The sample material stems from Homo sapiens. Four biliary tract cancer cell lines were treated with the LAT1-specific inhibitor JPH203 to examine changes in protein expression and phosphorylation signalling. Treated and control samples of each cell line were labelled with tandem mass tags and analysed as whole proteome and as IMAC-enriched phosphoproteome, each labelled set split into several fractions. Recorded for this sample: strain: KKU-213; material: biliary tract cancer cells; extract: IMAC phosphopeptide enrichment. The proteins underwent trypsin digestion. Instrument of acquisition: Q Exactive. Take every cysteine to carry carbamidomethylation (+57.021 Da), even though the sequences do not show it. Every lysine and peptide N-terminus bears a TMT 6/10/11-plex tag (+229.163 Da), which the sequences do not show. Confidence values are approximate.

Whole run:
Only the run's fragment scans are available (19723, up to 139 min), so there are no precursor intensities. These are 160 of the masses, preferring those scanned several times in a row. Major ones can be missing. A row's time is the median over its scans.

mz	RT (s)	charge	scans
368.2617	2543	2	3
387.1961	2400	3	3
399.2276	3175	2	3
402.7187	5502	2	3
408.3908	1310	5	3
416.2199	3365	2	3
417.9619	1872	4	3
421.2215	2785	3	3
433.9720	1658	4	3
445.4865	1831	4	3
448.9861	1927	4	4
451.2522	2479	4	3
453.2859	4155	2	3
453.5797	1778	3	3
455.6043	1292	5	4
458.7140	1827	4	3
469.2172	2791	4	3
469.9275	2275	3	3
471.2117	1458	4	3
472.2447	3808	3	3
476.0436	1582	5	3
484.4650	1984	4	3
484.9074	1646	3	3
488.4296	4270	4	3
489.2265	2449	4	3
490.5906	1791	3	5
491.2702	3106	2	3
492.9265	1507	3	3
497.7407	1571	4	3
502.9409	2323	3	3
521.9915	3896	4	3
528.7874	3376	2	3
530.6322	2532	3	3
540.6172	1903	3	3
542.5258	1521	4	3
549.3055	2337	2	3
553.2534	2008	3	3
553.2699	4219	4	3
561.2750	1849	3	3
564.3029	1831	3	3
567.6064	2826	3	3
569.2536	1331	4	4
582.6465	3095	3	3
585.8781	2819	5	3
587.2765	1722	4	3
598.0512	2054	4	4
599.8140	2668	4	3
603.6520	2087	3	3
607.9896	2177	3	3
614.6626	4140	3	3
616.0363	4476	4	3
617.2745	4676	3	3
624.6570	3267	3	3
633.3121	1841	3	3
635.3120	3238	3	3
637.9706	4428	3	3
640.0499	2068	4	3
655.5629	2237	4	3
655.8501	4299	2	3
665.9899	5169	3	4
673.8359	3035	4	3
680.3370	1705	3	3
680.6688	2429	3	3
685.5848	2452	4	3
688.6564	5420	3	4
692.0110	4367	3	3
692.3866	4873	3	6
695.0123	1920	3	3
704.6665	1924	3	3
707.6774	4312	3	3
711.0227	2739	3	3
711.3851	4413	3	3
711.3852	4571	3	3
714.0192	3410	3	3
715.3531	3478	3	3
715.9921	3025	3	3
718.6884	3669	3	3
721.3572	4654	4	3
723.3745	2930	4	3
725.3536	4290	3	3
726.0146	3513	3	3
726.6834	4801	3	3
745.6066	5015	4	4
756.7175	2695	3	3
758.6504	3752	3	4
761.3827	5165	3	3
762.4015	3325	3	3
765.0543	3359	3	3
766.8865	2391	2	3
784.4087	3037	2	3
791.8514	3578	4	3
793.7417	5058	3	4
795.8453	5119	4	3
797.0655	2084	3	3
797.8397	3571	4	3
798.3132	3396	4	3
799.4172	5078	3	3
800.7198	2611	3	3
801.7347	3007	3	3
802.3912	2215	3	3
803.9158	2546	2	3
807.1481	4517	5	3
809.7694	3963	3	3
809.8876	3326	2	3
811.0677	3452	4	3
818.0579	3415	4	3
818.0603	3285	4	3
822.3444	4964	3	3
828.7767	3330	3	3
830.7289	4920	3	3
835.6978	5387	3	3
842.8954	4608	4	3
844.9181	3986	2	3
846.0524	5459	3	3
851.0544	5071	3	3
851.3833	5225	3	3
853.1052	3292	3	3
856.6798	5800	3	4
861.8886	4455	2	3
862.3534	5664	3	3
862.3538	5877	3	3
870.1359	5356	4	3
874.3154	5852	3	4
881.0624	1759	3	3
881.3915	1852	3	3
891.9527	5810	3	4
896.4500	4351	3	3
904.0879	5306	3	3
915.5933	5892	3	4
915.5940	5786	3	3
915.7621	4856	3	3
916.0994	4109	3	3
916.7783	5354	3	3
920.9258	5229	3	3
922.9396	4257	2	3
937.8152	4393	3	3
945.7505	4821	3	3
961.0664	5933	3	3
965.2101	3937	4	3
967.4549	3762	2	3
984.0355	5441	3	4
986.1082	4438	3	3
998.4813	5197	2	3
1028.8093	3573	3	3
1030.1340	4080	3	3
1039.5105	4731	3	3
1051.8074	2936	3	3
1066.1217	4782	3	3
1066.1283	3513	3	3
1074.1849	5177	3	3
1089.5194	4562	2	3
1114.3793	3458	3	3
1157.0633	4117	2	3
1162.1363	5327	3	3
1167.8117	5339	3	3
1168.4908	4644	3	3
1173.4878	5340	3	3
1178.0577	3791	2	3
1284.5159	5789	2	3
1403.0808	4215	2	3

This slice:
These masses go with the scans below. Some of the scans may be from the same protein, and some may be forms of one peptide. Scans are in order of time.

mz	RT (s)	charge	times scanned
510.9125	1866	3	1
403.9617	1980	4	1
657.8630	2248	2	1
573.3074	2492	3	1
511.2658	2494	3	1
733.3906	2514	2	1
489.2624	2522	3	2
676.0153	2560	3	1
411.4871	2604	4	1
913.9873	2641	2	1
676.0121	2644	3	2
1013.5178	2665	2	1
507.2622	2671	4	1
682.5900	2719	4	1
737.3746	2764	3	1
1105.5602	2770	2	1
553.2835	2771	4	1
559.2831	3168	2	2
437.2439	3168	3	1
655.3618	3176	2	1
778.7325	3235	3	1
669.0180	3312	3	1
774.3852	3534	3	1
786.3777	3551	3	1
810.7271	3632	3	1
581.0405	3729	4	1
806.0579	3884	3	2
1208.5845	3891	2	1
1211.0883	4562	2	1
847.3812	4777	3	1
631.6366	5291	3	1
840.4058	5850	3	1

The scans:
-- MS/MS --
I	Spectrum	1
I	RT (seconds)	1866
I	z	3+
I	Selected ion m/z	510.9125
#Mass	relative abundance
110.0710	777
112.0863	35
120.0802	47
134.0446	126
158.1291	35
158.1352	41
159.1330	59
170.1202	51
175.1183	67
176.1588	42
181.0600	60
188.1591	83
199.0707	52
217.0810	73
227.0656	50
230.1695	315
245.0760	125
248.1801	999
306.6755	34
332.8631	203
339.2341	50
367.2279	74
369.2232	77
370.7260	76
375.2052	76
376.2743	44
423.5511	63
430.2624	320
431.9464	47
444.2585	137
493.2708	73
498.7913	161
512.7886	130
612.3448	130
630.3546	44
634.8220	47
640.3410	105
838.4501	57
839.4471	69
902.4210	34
Sequence: none found

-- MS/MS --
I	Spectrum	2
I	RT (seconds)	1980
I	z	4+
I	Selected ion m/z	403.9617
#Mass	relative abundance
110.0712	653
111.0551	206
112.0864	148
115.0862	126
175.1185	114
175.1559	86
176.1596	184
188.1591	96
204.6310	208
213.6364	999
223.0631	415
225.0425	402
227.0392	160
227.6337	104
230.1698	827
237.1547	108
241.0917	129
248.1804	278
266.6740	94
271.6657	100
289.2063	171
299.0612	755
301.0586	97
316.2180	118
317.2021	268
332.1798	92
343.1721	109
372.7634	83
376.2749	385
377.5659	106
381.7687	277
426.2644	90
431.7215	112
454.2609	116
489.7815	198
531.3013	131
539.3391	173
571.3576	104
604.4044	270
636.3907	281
Sequence: SHT(ph)GERPYK - 99%
Peak labels:
110.0712,imm. H
112.0864,imm. R-NH3
227.6337,b2++
230.1698,intact tag
289.2063,a1
317.2021,b1
343.1721,int(GER)
376.2749,y1
426.2644,a2
454.2609,b2
489.7815,y6++
531.3013,y7-H3PO4++
539.3391,y2
636.3907,y3

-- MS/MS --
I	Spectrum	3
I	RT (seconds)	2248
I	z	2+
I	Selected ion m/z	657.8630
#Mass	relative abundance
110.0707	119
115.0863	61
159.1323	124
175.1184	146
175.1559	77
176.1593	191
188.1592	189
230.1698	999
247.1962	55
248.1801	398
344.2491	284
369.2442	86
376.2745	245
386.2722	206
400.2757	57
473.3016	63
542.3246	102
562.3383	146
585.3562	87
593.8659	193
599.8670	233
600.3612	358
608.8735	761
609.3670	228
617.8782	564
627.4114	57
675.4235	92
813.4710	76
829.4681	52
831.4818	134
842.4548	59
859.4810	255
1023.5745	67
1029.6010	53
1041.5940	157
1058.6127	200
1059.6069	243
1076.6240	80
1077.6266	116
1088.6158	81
Sequence: RSS(ph)LGEK - 95%
Peak labels:
230.1698,intact tag
376.2745,y1
386.2722,b1
473.3016,b2
542.3246,b3-H3PO4
562.3383,y3
608.8735,precursor-H3PO4++
675.4235,y4
831.4818,y6-H3PO4

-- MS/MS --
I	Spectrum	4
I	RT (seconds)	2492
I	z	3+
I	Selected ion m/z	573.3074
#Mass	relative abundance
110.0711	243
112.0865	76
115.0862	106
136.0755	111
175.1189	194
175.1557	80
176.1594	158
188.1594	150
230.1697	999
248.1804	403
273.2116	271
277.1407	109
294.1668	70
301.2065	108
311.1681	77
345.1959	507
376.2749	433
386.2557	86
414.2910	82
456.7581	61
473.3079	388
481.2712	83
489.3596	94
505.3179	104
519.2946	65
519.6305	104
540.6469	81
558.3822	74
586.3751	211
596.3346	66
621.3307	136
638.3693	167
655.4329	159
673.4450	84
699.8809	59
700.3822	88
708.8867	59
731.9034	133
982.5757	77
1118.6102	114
Sequence: DHRPET(ph)PSIK - 80%; or DHRPETPS(ph)IK - 20%
Same sequence; the site is what is uncertain.
Peak labels (top candidate):
110.0711,imm. H
112.0865,imm. R-NH3
230.1697,intact tag
311.1681,b3-NH3++
345.1959,b1
376.2749,y1
489.3596,y2
540.6469,precursor-H3PO4+++
558.3822,y3-H2O
621.3307,b3-NH3
655.4329,y4-H2O
673.4450,y4
982.5757,y7-H3PO4

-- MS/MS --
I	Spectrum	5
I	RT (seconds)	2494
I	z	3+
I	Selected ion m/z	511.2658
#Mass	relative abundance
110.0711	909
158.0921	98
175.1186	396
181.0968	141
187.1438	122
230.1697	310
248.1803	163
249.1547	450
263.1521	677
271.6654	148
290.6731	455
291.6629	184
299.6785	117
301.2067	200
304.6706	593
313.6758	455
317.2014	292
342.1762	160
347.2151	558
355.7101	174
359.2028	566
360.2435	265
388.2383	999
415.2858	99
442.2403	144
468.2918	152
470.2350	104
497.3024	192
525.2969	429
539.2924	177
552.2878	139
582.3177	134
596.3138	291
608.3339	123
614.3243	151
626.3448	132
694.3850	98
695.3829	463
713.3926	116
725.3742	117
Sequence: SAHTLVGPT(ph)PSR - 99%
Peak labels:
110.0711,imm. H
158.0921,y1-NH3
175.1186,y1
230.1697,intact tag
263.1521,b3++
304.6706,b4-H2O++
313.6758,b4++
317.2014,b1
342.1762,y3-NH3
359.2028,y3
360.2435,a2
388.2383,b2
442.2403,y4-H3PO4
497.3024,a3
525.2969,b3
539.2924,y5-H3PO4
596.3138,y6-H3PO4
608.3339,b4-H2O
626.3448,b4
695.3829,y7-H3PO4

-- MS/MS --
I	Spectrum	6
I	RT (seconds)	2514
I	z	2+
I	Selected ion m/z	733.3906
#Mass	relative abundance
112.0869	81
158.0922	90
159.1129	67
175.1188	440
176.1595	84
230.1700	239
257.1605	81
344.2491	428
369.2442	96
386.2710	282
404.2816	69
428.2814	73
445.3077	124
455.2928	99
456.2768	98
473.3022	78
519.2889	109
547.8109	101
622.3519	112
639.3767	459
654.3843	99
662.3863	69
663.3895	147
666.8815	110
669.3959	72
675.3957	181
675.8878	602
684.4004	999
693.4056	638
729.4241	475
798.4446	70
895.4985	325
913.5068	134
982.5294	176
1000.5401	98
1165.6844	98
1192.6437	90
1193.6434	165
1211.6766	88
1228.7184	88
Sequence: RSPS(ph)PLGTSVR - 98%
Peak labels:
112.0869,imm. R-NH3
158.0922,y1-NH3
175.1188,y1
230.1700,intact tag
257.1605,y2-NH3
386.2710,b1
445.3077,a2
455.2928,b2-H2O
456.2768,b2-NH3
473.3022,b2
519.2889,y5
547.8109,b9-H3PO4++
639.3767,b4-H3PO4
684.4004,precursor-H3PO4++
729.4241,y7
798.4446,y8-H3PO4
895.4985,y9-H3PO4
982.5294,y10-H3PO4

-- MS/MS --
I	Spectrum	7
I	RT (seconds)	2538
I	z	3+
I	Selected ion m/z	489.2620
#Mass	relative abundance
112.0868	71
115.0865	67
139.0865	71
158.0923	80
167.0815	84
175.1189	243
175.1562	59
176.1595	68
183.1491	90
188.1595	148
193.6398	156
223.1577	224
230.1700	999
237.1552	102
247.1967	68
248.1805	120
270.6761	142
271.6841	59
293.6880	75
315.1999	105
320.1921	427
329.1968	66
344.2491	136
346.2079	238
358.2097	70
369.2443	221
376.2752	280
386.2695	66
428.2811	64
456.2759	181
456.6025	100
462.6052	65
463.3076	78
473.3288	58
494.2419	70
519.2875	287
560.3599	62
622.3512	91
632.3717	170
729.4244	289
Same neutral mass as scan 6, in a different charge state and at about the same time. The peaks in common include scan 6's b1, y1, y5 and y7.
Sequence: RSPS(ph)PLGTSVR - 98%
Peak labels:
112.0868,imm. R-NH3
158.0923,y1-NH3
175.1189,y1
193.6398,b1++
230.1700,intact tag
237.1552,b2++
320.1921,b4-H3PO4++
386.2695,b1
456.2759,b2-NH3
456.6025,precursor-H3PO4+++
494.2419,b7-NH3++
519.2875,y5
632.3717,y6
729.4244,y7

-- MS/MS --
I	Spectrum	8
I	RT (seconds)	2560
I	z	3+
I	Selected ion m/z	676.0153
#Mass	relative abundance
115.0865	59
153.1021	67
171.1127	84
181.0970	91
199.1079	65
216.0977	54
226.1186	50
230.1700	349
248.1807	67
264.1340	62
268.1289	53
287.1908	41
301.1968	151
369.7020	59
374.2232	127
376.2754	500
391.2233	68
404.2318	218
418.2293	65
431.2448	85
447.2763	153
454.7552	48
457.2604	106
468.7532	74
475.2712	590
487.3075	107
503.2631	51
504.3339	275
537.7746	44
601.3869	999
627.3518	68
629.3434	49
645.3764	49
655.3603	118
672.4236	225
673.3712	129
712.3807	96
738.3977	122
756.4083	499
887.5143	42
Sequence: GSTPTT(ph)PTSSQAPQK - 80%; or GSTPTTPTS(ph)SQAPQK - 10%; or GSTPTTPT(ph)SSQAPQK - 5%
Same sequence; the site is what is uncertain.
Peak labels (top candidate):
171.1127,int(TP-CO)
181.0970,int(TP-H2O)
199.1079,int(TP)
216.0977,int(SQ)
226.1186,int(PQ)
230.1700,intact tag
287.1908,b1
301.1968,y3++
374.2232,b2
376.2754,y1
447.2763,a3
457.2604,b3-H2O
475.2712,b3
487.3075,y2-NH3
504.3339,y2
601.3869,y3
645.3764,a5
655.3603,b5-H2O
672.4236,y4
673.3712,b5
756.4083,b6-H3PO4
887.5143,y6

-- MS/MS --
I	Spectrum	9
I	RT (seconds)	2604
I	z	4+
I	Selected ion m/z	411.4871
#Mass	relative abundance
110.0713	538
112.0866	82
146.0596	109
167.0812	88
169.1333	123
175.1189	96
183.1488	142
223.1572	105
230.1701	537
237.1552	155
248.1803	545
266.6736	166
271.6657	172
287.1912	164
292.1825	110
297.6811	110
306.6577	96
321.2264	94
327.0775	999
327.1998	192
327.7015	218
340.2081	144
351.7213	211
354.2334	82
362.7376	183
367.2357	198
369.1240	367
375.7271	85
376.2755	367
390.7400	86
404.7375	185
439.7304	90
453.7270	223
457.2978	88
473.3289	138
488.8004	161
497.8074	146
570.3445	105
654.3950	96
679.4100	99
Sequence: unassigned

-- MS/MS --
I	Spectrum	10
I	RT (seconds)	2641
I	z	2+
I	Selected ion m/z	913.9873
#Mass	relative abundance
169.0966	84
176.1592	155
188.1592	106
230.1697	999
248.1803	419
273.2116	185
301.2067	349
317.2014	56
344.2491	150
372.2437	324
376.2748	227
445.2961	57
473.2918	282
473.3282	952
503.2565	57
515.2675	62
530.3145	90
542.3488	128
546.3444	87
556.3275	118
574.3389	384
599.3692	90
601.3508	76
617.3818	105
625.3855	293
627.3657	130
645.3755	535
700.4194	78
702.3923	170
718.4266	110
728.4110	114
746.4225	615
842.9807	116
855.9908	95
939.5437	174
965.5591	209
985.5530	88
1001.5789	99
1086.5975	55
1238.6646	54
Sequence: AATTATPAATTS(ph)PK - 95%
Peak labels:
169.0966,int(PA)
230.1697,intact tag
273.2116,a1
301.2067,b1
344.2491,a2
372.2437,b2
376.2748,y1
445.2961,a3
473.2918,b3
473.3282,y2
542.3488,y3-H3PO4
546.3444,a4
556.3275,b4-H2O
574.3389,b4
617.3818,a5
627.3657,b5-H2O
645.3755,b5
718.4266,a6
728.4110,b6-H2O
746.4225,b6
985.5530,b9
1086.5975,b10

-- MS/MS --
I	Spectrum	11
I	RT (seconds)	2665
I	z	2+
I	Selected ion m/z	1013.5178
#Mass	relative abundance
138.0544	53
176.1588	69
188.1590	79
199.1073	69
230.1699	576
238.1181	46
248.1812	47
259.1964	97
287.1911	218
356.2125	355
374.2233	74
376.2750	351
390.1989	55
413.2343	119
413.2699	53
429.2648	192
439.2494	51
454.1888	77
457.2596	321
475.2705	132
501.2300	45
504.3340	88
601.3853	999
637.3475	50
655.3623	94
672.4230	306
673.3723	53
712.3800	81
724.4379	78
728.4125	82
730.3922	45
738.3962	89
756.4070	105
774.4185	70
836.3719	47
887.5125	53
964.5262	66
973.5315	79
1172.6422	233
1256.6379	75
Sequence: GSTPTT(ph)PTSSQAPQK - 90%
Peak labels:
199.1073,int(TP)
230.1699,intact tag
259.1964,a1
287.1911,b1
356.2125,b2-H2O
374.2233,b2
376.2750,y1
457.2596,b3-H2O
475.2705,b3
501.2300,int(PTSSQ)
504.3340,y2
601.3853,y3
655.3623,b5-H2O
672.4230,y4
673.3723,b5
756.4070,b6-H3PO4
836.3719,b6-H2O
887.5125,y6
964.5262,precursor-H3PO4++
1172.6422,y9
1256.6379,b11-H3PO4

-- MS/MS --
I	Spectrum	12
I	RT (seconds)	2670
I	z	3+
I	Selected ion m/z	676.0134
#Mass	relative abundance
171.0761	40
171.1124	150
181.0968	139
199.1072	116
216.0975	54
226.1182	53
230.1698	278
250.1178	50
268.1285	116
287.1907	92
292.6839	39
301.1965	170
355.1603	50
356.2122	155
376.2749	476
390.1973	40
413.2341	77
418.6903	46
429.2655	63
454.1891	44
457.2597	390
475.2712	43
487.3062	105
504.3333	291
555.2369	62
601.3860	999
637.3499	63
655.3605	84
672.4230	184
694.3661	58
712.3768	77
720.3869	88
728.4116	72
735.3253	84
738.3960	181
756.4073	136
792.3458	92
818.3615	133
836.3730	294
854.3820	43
The same neutral mass as scan 11, at another charge and at about the same time. A modification may sit on another residue here, which would move the fragments between the two sites. The peaks in common include scan 11's b1, y1, y2, y3 and y4.
Sequence: GS(ph)TPTTPTSSQAPQK - 95%
Peak labels:
171.1124,int(TP-CO)
181.0968,int(TP-H2O)
199.1072,int(TP)
216.0975,int(SQ)
226.1182,int(PQ)
230.1698,intact tag
287.1907,b1
292.6839,y3-NH3++
301.1965,y3++
356.2122,b2-H3PO4
376.2749,y1
454.1891,b2
457.2597,b3-H3PO4
487.3062,y2-NH3
504.3333,y2
555.2369,b3
601.3860,y3
637.3499,y10++
655.3605,b5-H3PO4
672.4230,y4
735.3253,b5-H2O
756.4073,b6-H3PO4
836.3730,b6-H2O
854.3820,b6

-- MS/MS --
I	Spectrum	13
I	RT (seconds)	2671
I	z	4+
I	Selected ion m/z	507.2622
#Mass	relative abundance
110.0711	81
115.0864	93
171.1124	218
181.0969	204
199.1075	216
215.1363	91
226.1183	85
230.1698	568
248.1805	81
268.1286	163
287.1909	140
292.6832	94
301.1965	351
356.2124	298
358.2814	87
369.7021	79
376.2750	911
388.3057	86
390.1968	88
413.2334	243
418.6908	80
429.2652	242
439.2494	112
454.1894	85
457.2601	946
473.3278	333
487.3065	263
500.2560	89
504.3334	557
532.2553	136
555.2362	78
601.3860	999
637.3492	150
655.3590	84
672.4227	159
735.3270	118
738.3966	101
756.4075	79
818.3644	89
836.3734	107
Same neutral mass as scan 12, in a different charge state and at about the same time. Shared peaks include that scan's b2, b3, y1, y2, y3, y3++, y4 and y10++.
Sequence: GS(ph)TPTTPTSSQAPQK - 90%; or GST(ph)PTTPTSSQAPQK - 10%
Same sequence; the site is what is uncertain.
Peak labels (top candidate):
171.1124,int(TP-CO)
181.0969,int(TP-H2O)
199.1075,int(TP)
226.1183,int(PQ)
230.1698,intact tag
287.1909,b1
292.6832,y3-NH3++
301.1965,y3++
356.2124,b2-H3PO4
376.2750,y1
454.1894,b2
457.2601,b3-H3PO4
487.3065,y2-NH3
504.3334,y2
555.2362,b3
601.3860,y3
637.3492,y10++
655.3590,b5-H3PO4
672.4227,y4
735.3270,b5-H2O
756.4075,b6-H3PO4
836.3734,b6-H2O

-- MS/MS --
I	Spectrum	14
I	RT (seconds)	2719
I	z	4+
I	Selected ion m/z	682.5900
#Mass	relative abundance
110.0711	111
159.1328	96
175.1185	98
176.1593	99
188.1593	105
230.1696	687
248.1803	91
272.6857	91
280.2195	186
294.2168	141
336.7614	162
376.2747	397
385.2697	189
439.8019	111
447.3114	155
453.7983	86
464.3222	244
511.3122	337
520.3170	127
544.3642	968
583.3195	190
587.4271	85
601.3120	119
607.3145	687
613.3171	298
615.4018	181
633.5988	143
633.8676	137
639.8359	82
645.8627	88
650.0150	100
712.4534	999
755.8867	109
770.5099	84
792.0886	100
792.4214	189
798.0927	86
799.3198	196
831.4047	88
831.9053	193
Sequence: KLS(ph)HDAES(ph)EREDPAPAK - 99%
Peak labels:
110.0711,imm. H
230.1696,intact tag
272.6857,y3++
294.2168,b1++
376.2747,y1
385.2697,b3-H3PO4++
447.3114,y2
453.7983,b4-H3PO4++
511.3122,b5-H3PO4++
544.3642,y3
587.4271,b1
615.4018,y4
712.4534,y5
755.8867,y12-H3PO4++

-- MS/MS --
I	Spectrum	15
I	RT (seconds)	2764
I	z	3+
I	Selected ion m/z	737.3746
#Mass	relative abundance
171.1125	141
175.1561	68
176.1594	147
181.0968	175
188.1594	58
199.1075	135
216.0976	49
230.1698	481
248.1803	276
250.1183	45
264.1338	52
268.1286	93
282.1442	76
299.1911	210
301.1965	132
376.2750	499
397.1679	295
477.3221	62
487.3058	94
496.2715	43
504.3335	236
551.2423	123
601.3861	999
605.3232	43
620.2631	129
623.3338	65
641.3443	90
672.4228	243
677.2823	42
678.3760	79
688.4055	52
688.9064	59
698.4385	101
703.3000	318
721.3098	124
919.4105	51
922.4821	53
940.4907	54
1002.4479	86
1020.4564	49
Relative to scan 11, this peptide measures about 184.08 Da heavier. Recurring here: scan 11's y1, y2, y3 and y4.
Sequence: S(ph)PGSTPTTPTSSQAPQK - 99%
Peak labels:
171.1125,int(TP-CO)
181.0968,int(TP-H2O)
199.1075,int(TP)
216.0976,int(SQ)
230.1698,intact tag
301.1965,y3++
376.2750,y1
397.1679,b1
487.3058,y2-NH3
504.3335,y2
551.2423,b3
601.3861,y3
605.3232,y16+++
620.2631,b4-H2O
641.3443,b5-H3PO4
672.4228,y4
721.3098,b5-H2O
919.4105,b7-H2O
940.4907,b8-H3PO4
1020.4564,b8-H2O

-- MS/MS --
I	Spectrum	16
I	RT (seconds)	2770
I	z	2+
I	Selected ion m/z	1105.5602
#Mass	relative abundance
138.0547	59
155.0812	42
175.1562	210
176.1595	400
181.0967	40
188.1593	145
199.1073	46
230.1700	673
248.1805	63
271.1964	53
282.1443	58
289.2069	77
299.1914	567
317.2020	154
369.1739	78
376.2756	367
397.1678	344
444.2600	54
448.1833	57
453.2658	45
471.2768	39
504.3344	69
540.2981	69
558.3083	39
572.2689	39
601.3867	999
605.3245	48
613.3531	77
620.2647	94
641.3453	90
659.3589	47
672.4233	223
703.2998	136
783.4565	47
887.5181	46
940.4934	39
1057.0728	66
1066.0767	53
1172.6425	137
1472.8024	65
The same neutral mass as scan 15, in a different charge state and at about the same time. A modification may sit on another residue here, which would move the fragments between the two sites. Shared peaks include that scan's y1, y2, y3 and y4.
Sequence: SPGSTPTT(ph)PTSSQAPQK - 60%; or SPGSTPT(ph)TPTSSQAPQK - 15%; or S(ph)PGSTPTTPTSSQAPQK - 15%; or SPGST(ph)PTTPTSSQAPQK - 10%
Same sequence; the site is what is uncertain.
Peak labels (top candidate):
155.0812,int(PG)
181.0967,int(TP-H2O)
199.1073,int(TP)
230.1700,intact tag
289.2069,a1
317.2020,b1
376.2756,y1
453.2658,b3-H2O
471.2768,b3
504.3344,y2
540.2981,b4-H2O
558.3083,b4
572.2689,int(PTSSQA)
601.3867,y3
641.3453,b5-H2O
659.3589,b5
672.4233,y4
783.4565,y5-NH3
887.5181,y6
940.4934,b8-H3PO4
1172.6425,y9

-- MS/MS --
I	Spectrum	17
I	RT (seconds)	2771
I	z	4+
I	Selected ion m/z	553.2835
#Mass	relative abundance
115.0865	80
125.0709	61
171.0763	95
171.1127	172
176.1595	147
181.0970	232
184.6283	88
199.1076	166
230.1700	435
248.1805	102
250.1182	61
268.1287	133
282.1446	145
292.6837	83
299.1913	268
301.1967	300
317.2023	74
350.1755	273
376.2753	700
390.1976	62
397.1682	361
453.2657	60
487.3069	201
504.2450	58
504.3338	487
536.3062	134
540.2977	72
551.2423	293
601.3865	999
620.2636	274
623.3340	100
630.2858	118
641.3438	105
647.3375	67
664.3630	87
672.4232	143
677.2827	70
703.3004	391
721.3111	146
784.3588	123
The same neutral mass as scan 15, in a different charge state and at about the same time. Recurring here: that scan's b1, b3, y1, y2, y3, y3++ and y4.
Sequence: S(ph)PGSTPTTPTSSQAPQK - 99%
Peak labels:
171.1127,int(TP-CO)
181.0970,int(TP-H2O)
199.1076,int(TP)
230.1700,intact tag
292.6837,y3-NH3++
301.1967,y3++
376.2753,y1
397.1682,b1
453.2657,b3-H3PO4
487.3069,y2-NH3
504.3338,y2
540.2977,b4-H3PO4
551.2423,b3
601.3865,y3
620.2636,b4-H2O
641.3438,b5-H3PO4
672.4232,y4
721.3111,b5-H2O

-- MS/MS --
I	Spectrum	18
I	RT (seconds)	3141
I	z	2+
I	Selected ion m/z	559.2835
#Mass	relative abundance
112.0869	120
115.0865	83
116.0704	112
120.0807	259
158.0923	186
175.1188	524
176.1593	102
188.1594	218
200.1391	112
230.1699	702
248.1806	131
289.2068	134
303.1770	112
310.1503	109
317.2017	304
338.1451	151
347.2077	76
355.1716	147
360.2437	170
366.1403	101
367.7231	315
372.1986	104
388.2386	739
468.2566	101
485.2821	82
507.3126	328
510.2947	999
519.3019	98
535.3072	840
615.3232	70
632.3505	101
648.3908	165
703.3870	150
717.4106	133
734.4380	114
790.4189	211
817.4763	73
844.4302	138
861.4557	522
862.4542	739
Sequence: SAFLS(ph)QR - 99%
Peak labels:
112.0869,imm. R-NH3
120.0807,imm. F
158.0923,y1-NH3
175.1188,y1
230.1699,intact tag
289.2068,a1
303.1770,y2
317.2017,b1
360.2437,a2
372.1986,y3-H3PO4
388.2386,b2
485.2821,y4-H3PO4
507.3126,a3
510.2947,precursor-H3PO4++
535.3072,b3
632.3505,y5-H3PO4
648.3908,b4
703.3870,y6-H3PO4
717.4106,b5-H3PO4

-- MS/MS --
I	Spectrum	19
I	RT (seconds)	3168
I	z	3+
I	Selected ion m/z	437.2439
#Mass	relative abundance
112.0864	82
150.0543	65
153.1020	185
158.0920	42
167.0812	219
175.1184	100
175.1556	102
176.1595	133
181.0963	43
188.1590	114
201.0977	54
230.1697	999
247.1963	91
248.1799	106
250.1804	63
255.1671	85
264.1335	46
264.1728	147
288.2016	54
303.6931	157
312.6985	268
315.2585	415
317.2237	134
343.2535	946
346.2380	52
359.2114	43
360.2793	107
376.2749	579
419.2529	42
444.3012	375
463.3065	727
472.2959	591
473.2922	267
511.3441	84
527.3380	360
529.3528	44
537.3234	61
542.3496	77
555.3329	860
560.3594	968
Sequence: LET(ph)PPSK - 99%
Peak labels:
230.1697,intact tag
315.2585,a1
343.2535,b1
376.2749,y1
444.3012,a2
463.3065,y2
472.2959,b2
542.3496,y3-H2O
555.3329,b3-H3PO4
560.3594,y3

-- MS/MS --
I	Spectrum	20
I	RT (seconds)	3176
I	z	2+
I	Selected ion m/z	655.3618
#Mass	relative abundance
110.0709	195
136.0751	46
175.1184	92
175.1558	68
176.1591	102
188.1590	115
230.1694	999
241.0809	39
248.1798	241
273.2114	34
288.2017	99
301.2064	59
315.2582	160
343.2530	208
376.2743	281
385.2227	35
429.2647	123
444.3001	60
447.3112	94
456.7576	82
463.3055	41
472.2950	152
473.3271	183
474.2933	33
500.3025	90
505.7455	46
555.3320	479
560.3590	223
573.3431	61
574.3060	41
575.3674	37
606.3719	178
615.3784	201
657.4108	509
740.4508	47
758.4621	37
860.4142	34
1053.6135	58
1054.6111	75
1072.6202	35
Same neutral mass as scan 19, at another charge and at about the same time. Recurring here: that scan's b1, b2, y1, y2 and y3.
Sequence: LET(ph)PPSK - 99%
Peak labels:
230.1694,intact tag
315.2582,a1
343.2530,b1
376.2743,y1
444.3001,a2
463.3055,y2
472.2950,b2
555.3320,b3-H3PO4
560.3590,y3
606.3719,precursor-H3PO4++
657.4108,y4
740.4508,y5-H3PO4

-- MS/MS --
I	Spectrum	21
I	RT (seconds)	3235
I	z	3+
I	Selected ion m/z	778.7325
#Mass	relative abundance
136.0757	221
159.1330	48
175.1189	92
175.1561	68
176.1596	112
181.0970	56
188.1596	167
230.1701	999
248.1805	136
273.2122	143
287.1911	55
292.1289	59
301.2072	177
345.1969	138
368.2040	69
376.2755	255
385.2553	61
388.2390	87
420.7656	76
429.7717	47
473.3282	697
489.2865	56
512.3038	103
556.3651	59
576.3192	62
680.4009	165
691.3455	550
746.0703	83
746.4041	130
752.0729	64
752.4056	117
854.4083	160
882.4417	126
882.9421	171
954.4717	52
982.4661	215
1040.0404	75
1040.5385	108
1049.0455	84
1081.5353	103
Sequence: ASTSDYQVISDRQT(ph)PK - 90%; or ASTSDYQVIS(ph)DRQTPK - 5%
Same sequence; the site is what is uncertain.
Peak labels (top candidate):
136.0757,imm. Y
230.1701,intact tag
273.2122,a1
292.1289,int(YQ)
301.2072,b1
376.2755,y1
388.2390,b2
420.7656,y5-H3PO4++
473.3282,y2
489.2865,b3
556.3651,y3-H3PO4
576.3192,b4
691.3455,b5
746.0703,precursor-H3PO4+++
746.4041,precursor-H3PO4+++ iso1
854.4083,b6
882.4417,b14-H3PO4++
882.9421,b14-H3PO4++ iso1
954.4717,a7
982.4661,b7
1081.5353,b8

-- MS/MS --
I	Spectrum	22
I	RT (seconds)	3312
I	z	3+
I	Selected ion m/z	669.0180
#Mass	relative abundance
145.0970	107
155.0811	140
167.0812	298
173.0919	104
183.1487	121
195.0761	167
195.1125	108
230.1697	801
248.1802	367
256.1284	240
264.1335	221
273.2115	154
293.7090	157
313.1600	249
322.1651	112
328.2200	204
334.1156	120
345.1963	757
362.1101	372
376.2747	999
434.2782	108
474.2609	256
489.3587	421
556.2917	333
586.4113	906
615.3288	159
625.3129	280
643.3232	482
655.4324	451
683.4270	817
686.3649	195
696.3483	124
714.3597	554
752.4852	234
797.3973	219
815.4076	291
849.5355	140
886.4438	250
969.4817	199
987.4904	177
Sequence: DPNSATATAPPS(ph)PLK - 99%
Peak labels:
145.0970,int(AT-CO)
155.0811,int(AT-H2O)
173.0919,int(AT)
195.1125,int(PP)
230.1697,intact tag
293.7090,y3++
328.2200,y4-H3PO4++
345.1963,b1
362.1101,int(PPS(ph))
376.2747,y1
474.2609,y6++
489.3587,y2
556.2917,b3
586.4113,y3
615.3288,a4
625.3129,b4-H2O
643.3232,b4
655.4324,y4-H3PO4
686.3649,a5
696.3483,b5-H2O
714.3597,b5
752.4852,y5-H3PO4
797.3973,b6-H2O
815.4076,b6
849.5355,y6-H3PO4
886.4438,b7
969.4817,b8-H2O
987.4904,b8

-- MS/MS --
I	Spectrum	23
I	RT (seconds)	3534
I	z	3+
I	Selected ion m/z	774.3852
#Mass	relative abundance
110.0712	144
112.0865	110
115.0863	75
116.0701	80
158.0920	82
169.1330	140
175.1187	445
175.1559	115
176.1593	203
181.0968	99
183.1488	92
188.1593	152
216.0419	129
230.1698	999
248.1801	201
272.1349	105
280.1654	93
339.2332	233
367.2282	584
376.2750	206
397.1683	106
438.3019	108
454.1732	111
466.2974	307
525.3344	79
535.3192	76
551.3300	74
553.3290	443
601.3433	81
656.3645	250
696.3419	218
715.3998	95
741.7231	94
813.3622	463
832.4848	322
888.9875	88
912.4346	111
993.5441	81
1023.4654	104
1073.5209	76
Sequence: HVSPVT(ph)PPREVPIY(ph)ANR - 80%; or HVS(ph)PVTPPREVPIY(ph)ANR - 10%
Same sequence; the site is what is uncertain.
Peak labels (top candidate):
110.0712,imm. H
112.0865,imm. R-NH3
158.0920,y1-NH3
175.1187,y1
216.0419,imm. Y(ph)
230.1698,intact tag
272.1349,y2-NH3
339.2332,a1
367.2282,b1
438.3019,a2
454.1732,int(PIY(ph))
466.2974,b2
525.3344,a3
535.3192,b3-H2O
553.3290,b3
656.3645,b10-H3PO4++
696.3419,y11++
741.7231,precursor-H3PO4+++
813.3622,y6
832.4848,b6-H3PO4
912.4346,y7
1023.4654,y8-H2O

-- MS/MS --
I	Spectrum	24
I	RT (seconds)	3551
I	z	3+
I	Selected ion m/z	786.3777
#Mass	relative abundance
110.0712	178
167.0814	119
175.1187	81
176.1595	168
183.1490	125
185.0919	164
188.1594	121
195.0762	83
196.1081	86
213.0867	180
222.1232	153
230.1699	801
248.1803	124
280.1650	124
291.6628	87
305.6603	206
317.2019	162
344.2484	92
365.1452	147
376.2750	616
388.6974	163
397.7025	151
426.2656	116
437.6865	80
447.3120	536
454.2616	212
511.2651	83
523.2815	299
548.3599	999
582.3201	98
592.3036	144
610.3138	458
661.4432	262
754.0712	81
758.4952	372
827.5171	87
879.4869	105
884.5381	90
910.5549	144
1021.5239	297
Sequence: SHSS(ph)PSLNPDTS(ph)PITAK - 45%; or SHS(ph)SPSLNPDTS(ph)PITAK - 45%
Same sequence; the site is what is uncertain.
Peak labels (top candidate):
110.0712,imm. H
167.0814,int(PS-H2O)
185.0919,int(PS)
213.0867,int(PD)
230.1699,intact tag
305.6603,b4-H3PO4++
317.2019,b1
376.2750,y1
397.7025,b6-H3PO4++
426.2656,a2
437.6865,b6-H2O++
447.3120,y2
454.2616,b2
511.2651,b8-H3PO4++
523.2815,b3-H2O
548.3599,y3
610.3138,b4-H3PO4
661.4432,y4
758.4952,y5
827.5171,y6-H3PO4
1021.5239,b8-H3PO4

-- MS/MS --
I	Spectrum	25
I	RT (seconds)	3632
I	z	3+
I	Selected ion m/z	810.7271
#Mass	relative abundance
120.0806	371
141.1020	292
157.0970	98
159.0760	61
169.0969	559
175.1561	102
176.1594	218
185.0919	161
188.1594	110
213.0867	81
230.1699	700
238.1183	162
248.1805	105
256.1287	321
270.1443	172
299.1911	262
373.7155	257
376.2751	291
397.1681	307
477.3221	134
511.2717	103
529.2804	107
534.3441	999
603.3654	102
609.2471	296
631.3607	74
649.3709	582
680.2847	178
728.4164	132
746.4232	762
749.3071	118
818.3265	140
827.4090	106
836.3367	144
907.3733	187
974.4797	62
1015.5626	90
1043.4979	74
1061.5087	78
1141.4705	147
Sequence: S(ph)PDASSAFSPASPATPNGTK isolated at M+2 - 80%
Peak labels:
120.0806,imm. F
141.1020,int(PA-CO)
157.0970,int(SP-CO)
159.0760,int(AS)
169.0969,int(PA)
185.0919,int(SP)
213.0867,int(PD)
230.1699,intact tag
238.1183,int(SPA-H2O)
256.1287,int(SPA)
270.1443,int(PAT)
376.2751,y1
397.1681,b1
477.3221,y2
511.2717,b3-H3PO4
534.3441,y3
609.2471,b3
631.3607,y4-NH3
680.2847,b4
728.4164,y5-NH3
749.3071,b5-H2O
827.4090,b7-H3PO4
836.3367,b6-H2O
907.3733,b7-H2O
974.4797,b8-H3PO4
1061.5087,b9-H3PO4
1141.4705,b9-H2O

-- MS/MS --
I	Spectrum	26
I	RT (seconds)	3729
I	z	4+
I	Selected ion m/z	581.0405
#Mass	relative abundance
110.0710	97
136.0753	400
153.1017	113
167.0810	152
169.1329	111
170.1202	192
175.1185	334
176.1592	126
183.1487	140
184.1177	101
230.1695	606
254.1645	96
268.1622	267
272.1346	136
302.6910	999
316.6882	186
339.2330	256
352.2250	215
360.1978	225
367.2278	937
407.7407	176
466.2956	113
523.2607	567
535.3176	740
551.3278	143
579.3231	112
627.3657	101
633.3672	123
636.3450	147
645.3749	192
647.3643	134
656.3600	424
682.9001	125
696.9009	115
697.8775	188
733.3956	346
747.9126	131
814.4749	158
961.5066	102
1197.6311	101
Sequence: HVS(ph)PVT(ph)PPREVPIYANR - 99%
Peak labels:
110.0710,imm. H
136.0753,imm. Y
175.1185,y1
184.1177,b1++
230.1695,intact tag
268.1622,b3-H3PO4++
272.1346,y2-NH3
316.6882,b4-H3PO4++
339.2330,a1
360.1978,y3
367.2278,b1
466.2956,b2
523.2607,y4
535.3176,b3-H3PO4
579.3231,int(PPREV)
636.3450,y5
656.3600,y11++
697.8775,y12-H3PO4++
733.3956,y6
961.5066,y8
1197.6311,y10-NH3

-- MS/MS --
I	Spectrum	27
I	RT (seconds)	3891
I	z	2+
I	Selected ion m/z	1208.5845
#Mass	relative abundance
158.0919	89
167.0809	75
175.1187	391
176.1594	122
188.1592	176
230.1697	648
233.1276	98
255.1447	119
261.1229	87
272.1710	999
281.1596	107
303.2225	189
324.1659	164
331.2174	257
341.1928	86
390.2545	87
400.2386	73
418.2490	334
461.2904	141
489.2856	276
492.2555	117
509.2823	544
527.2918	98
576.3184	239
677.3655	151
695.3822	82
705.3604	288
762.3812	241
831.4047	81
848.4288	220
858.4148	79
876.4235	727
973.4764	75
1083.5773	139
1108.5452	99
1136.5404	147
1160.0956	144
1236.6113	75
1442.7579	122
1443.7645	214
Sequence: TSASEGNPYVSSTLSVPAS(ph)PR - 80%; or TSASEGNPYVSSTLS(ph)VPASPR - 15%
Same sequence; the site is what is uncertain.
Peak labels (top candidate):
158.0919,y1-NH3
175.1187,y1
230.1697,intact tag
233.1276,int(PY-CO)
255.1447,y2-NH3
261.1229,int(PY)
272.1710,y2
303.2225,a1
331.2174,b1
341.1928,y3-H3PO4
390.2545,a2
400.2386,b2-H2O
418.2490,b2
461.2904,a3
489.2856,b3
509.2823,y5-H3PO4
576.3184,b4
677.3655,a5
695.3822,y7-H3PO4
705.3604,b5
762.3812,b6
848.4288,a7
858.4148,b7-H2O
876.4235,b7
973.4764,b8
1083.5773,y11-H3PO4
1108.5452,a9
1136.5404,b9
1442.7579,y14-H3PO4
1443.7645,y14-H3PO4 iso1

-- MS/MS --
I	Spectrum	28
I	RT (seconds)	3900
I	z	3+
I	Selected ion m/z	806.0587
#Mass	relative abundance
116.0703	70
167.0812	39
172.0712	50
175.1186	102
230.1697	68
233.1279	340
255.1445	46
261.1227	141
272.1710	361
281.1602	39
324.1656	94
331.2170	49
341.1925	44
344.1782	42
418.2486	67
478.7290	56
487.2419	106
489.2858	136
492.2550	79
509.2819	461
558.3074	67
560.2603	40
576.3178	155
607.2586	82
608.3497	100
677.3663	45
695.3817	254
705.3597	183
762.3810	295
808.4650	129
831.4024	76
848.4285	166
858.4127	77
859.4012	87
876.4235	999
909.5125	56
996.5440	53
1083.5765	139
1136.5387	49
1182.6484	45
Sequence: TSASEGNPYVSSTLSVPAS(ph)PR - 99%
Peak labels:
172.0712,int(GN)
175.1186,y1
230.1697,intact tag
233.1279,int(PY-CO)
255.1445,y2-NH3
261.1227,int(PY)
272.1710,y2
331.2170,b1
341.1925,y3-H3PO4
418.2486,b2
489.2858,b3
509.2819,y5-H3PO4
558.3074,b4-H2O
576.3178,b4
607.2586,y5
608.3497,y6-H3PO4
677.3663,a5
695.3817,y7-H3PO4
705.3597,b5
762.3810,b6
808.4650,y8-H3PO4
848.4285,a7
858.4127,b7-H2O
859.4012,b7-NH3
876.4235,b7
909.5125,y9-H3PO4
996.5440,y10-H3PO4
1083.5765,y11-H3PO4
1136.5387,b9
1182.6484,y12-H3PO4

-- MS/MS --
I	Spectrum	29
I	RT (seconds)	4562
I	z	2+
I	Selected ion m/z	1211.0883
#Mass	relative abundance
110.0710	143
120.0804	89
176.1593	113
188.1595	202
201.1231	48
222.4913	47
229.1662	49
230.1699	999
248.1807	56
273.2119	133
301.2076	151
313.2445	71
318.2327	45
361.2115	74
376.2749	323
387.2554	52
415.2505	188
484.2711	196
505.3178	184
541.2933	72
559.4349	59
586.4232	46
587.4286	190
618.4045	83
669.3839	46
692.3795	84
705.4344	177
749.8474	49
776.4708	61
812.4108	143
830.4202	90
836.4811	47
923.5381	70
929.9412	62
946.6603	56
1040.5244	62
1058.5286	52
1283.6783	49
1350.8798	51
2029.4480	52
Sequence: ANS(ph)GGVDLDSSGEFASIEK - 90%; or ANSGGVDLDSS(ph)GEFASIEK - 5%
Same sequence; the site is what is uncertain.
Peak labels (top candidate):
120.0804,imm. F
201.1231,int(SI)
230.1699,intact tag
273.2119,a1
301.2076,b1
376.2749,y1
387.2554,a2
415.2505,b2
484.2711,b3-H3PO4
505.3178,y2
541.2933,b4-H3PO4
618.4045,y3
705.4344,y4
776.4708,y5
812.4108,b7-H3PO4
923.5381,y6
1040.5244,b9-H3PO4
1283.6783,y10

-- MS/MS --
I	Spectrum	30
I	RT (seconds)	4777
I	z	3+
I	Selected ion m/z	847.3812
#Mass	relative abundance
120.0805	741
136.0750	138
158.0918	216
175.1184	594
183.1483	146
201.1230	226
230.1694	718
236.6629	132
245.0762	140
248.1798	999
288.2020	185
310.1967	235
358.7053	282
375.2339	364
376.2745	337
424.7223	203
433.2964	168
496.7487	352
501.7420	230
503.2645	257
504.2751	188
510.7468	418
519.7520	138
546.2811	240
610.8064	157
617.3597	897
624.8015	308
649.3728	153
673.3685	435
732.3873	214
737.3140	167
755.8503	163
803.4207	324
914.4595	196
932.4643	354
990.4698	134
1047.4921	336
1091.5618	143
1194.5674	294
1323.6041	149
Sequence: RNFS(ph)CGSVEFDEADLESLR - 85%; or RNFSCGS(ph)VEFDEADLESLR - 15%
Same sequence; the site is what is uncertain.
Peak labels (top candidate):
120.0805,imm. F
158.0918,y1-NH3
175.1184,y1
201.1230,int(SL)
230.1694,intact tag
245.0762,int(DE)
288.2020,y2
358.7053,b4-H3PO4++
375.2339,y3
504.2751,y4
510.7468,b7-H3PO4++
617.3597,y5
624.8015,b9-H3PO4++
732.3873,y6
755.8503,b11-H3PO4++
803.4207,y7
914.4595,y8-H2O
932.4643,y8
1047.4921,y9
1194.5674,y10
1323.6041,y11

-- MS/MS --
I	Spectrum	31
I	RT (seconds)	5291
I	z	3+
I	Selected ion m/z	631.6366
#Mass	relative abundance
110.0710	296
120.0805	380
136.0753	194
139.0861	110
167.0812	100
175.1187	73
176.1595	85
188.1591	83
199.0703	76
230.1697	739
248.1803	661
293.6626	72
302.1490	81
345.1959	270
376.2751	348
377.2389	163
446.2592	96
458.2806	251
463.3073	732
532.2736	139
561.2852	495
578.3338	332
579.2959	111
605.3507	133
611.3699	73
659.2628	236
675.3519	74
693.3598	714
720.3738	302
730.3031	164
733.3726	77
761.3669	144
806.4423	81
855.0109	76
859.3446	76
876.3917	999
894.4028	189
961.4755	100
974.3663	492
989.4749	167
Sequence: FS(ph)DAEDLIDDSK - 99%
Peak labels:
120.0805,imm. F
230.1697,intact tag
376.2751,y1
377.2389,b1
446.2592,b2-H3PO4
463.3073,y2
561.2852,b3-H3PO4
578.3338,y3
659.2628,b3
675.3519,y4-H2O
693.3598,y4
730.3031,b4
761.3669,b5-H3PO4
806.4423,y5
859.3446,b5
876.3917,b6-H3PO4
974.3663,b6
989.4749,b7-H3PO4

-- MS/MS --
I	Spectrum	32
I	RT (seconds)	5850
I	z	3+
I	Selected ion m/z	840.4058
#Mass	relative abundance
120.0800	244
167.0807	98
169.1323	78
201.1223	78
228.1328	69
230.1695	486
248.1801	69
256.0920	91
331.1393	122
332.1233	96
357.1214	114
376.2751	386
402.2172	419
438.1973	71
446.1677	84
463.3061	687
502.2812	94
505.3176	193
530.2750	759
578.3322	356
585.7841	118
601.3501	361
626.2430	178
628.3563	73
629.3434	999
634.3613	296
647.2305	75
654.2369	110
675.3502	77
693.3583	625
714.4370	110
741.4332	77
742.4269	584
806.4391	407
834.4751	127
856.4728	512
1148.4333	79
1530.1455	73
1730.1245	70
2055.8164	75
Against scan 31, this peptide measures about 626.31 Da heavier. Shared peaks include scan 31's y1, y2, y3, y4 and y5.
Sequence: GDQVLNFS(ph)DAEDLIDDSK - 99%
Peak labels:
120.0800,imm. F
228.1328,int(QV)
230.1695,intact tag
376.2751,y1
402.2172,b2
463.3061,y2
502.2812,a3
530.2750,b3
578.3322,y3
601.3501,a4
629.3434,b4
675.3502,y4-H2O
693.3583,y4
714.4370,a5
742.4269,b5
806.4391,y5
856.4728,b6

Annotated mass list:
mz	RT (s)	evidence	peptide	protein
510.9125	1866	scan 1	unknown	-
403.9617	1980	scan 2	SHT(ph)GERPYK	RREB1 (or a close relative)
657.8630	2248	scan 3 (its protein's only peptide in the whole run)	RSS(ph)LGEK	RAB11FIP5 (rests on one peptide)
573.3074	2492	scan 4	DHRPET(ph)PSIK (site uncertain)	PSD3
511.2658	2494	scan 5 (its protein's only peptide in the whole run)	SAHTLVGPT(ph)PSR	TCOF1 (rests on one peptide)
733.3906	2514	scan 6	RSPS(ph)PLGTSVR	PHLDB2
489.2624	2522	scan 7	RSPS(ph)PLGTSVR	PHLDB2
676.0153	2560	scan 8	GSTPTT(ph)PTSSQAPQK (site uncertain)	NUP214
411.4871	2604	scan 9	unknown	-
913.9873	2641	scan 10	AATTATPAATTS(ph)PK	RREB1
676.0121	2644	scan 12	GS(ph)TPTTPTSSQAPQK	NUP214
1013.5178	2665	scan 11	GSTPTT(ph)PTSSQAPQK	NUP214
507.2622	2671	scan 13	GS(ph)TPTTPTSSQAPQK (site uncertain)	NUP214
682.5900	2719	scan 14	KLS(ph)HDAES(ph)EREDPAPAK	RREB1
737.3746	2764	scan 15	S(ph)PGSTPTTPTSSQAPQK	NUP214
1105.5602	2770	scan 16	SPGSTPTT(ph)PTSSQAPQK (site uncertain)	NUP214
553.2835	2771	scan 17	S(ph)PGSTPTTPTSSQAPQK	NUP214
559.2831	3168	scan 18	SAFLS(ph)QR	NUP214
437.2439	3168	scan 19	LET(ph)PPSK	NUP214
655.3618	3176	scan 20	LET(ph)PPSK	NUP214
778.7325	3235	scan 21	ASTSDYQVISDRQT(ph)PK (site uncertain)	NUP35
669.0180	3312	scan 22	DPNSATATAPPS(ph)PLK	RREB1
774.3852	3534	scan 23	HVSPVT(ph)PPREVPIY(ph)ANR (site uncertain)	ADAM9
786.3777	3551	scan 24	SHSS(ph)PSLNPDTS(ph)PITAK (site uncertain)	PSD3
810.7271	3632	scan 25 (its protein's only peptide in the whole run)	S(ph)PDASSAFSPASPATPNGTK isolated at M+2 (uncertain)	GLE1, if the peptide is right (rests on one peptide)
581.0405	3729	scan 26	HVS(ph)PVT(ph)PPREVPIYANR	ADAM9
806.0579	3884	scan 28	TSASEGNPYVSSTLSVPAS(ph)PR	PHLDB2
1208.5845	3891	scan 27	TSASEGNPYVSSTLSVPAS(ph)PR (site uncertain)	PHLDB2
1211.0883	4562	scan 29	ANS(ph)GGVDLDSSGEFASIEK (site uncertain)	RREB1
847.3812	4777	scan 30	RNFS(ph)CGSVEFDEADLESLR (site uncertain)	PHLDB2
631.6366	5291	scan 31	FS(ph)DAEDLIDDSK	MCRS1
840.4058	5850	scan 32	GDQVLNFS(ph)DAEDLIDDSK	MCRS1

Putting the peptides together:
- Scans 2, 10, 14, 22 and 29: 5 peptides of Ras-responsive element-binding protein 1 (RREB1, Q92766). These scans cover residues 150-164, 173-189, 1111-1124, 1165-1183 and 1533-1541 of its 1687 residues. 1 of the peptides could also come from a close relative.
- Scans 4 and 24: 2 peptides of PH and SEC7 domain-containing protein 3 (PSD3, Q9NYI0). These scans cover residues 1009-1025 and 1035-1044 of its 1048 residues.
- Scans 6, 7, 27, 28 and 30: 3 peptides of Pleckstrin homology-like domain family B member 2 (PHLDB2, Q86SQ0). These scans cover residues 70-80, 316-336 and 381-399 of its 1253 residues.
- Scans 8, 11, 12, 13, 15, 16, 17, 18, 19 and 20: 4 peptides of Nuclear pore complex protein Nup214 (NUP214, P35658). These scans cover residues 430-446, 970-976 and 1310-1316 of its 2090 residues.
- Scans 31 and 32: 2 peptides of Microspherule protein 1 (MCRS1, Q96EZ8). These scans cover residues 275-292 of its 462 residues.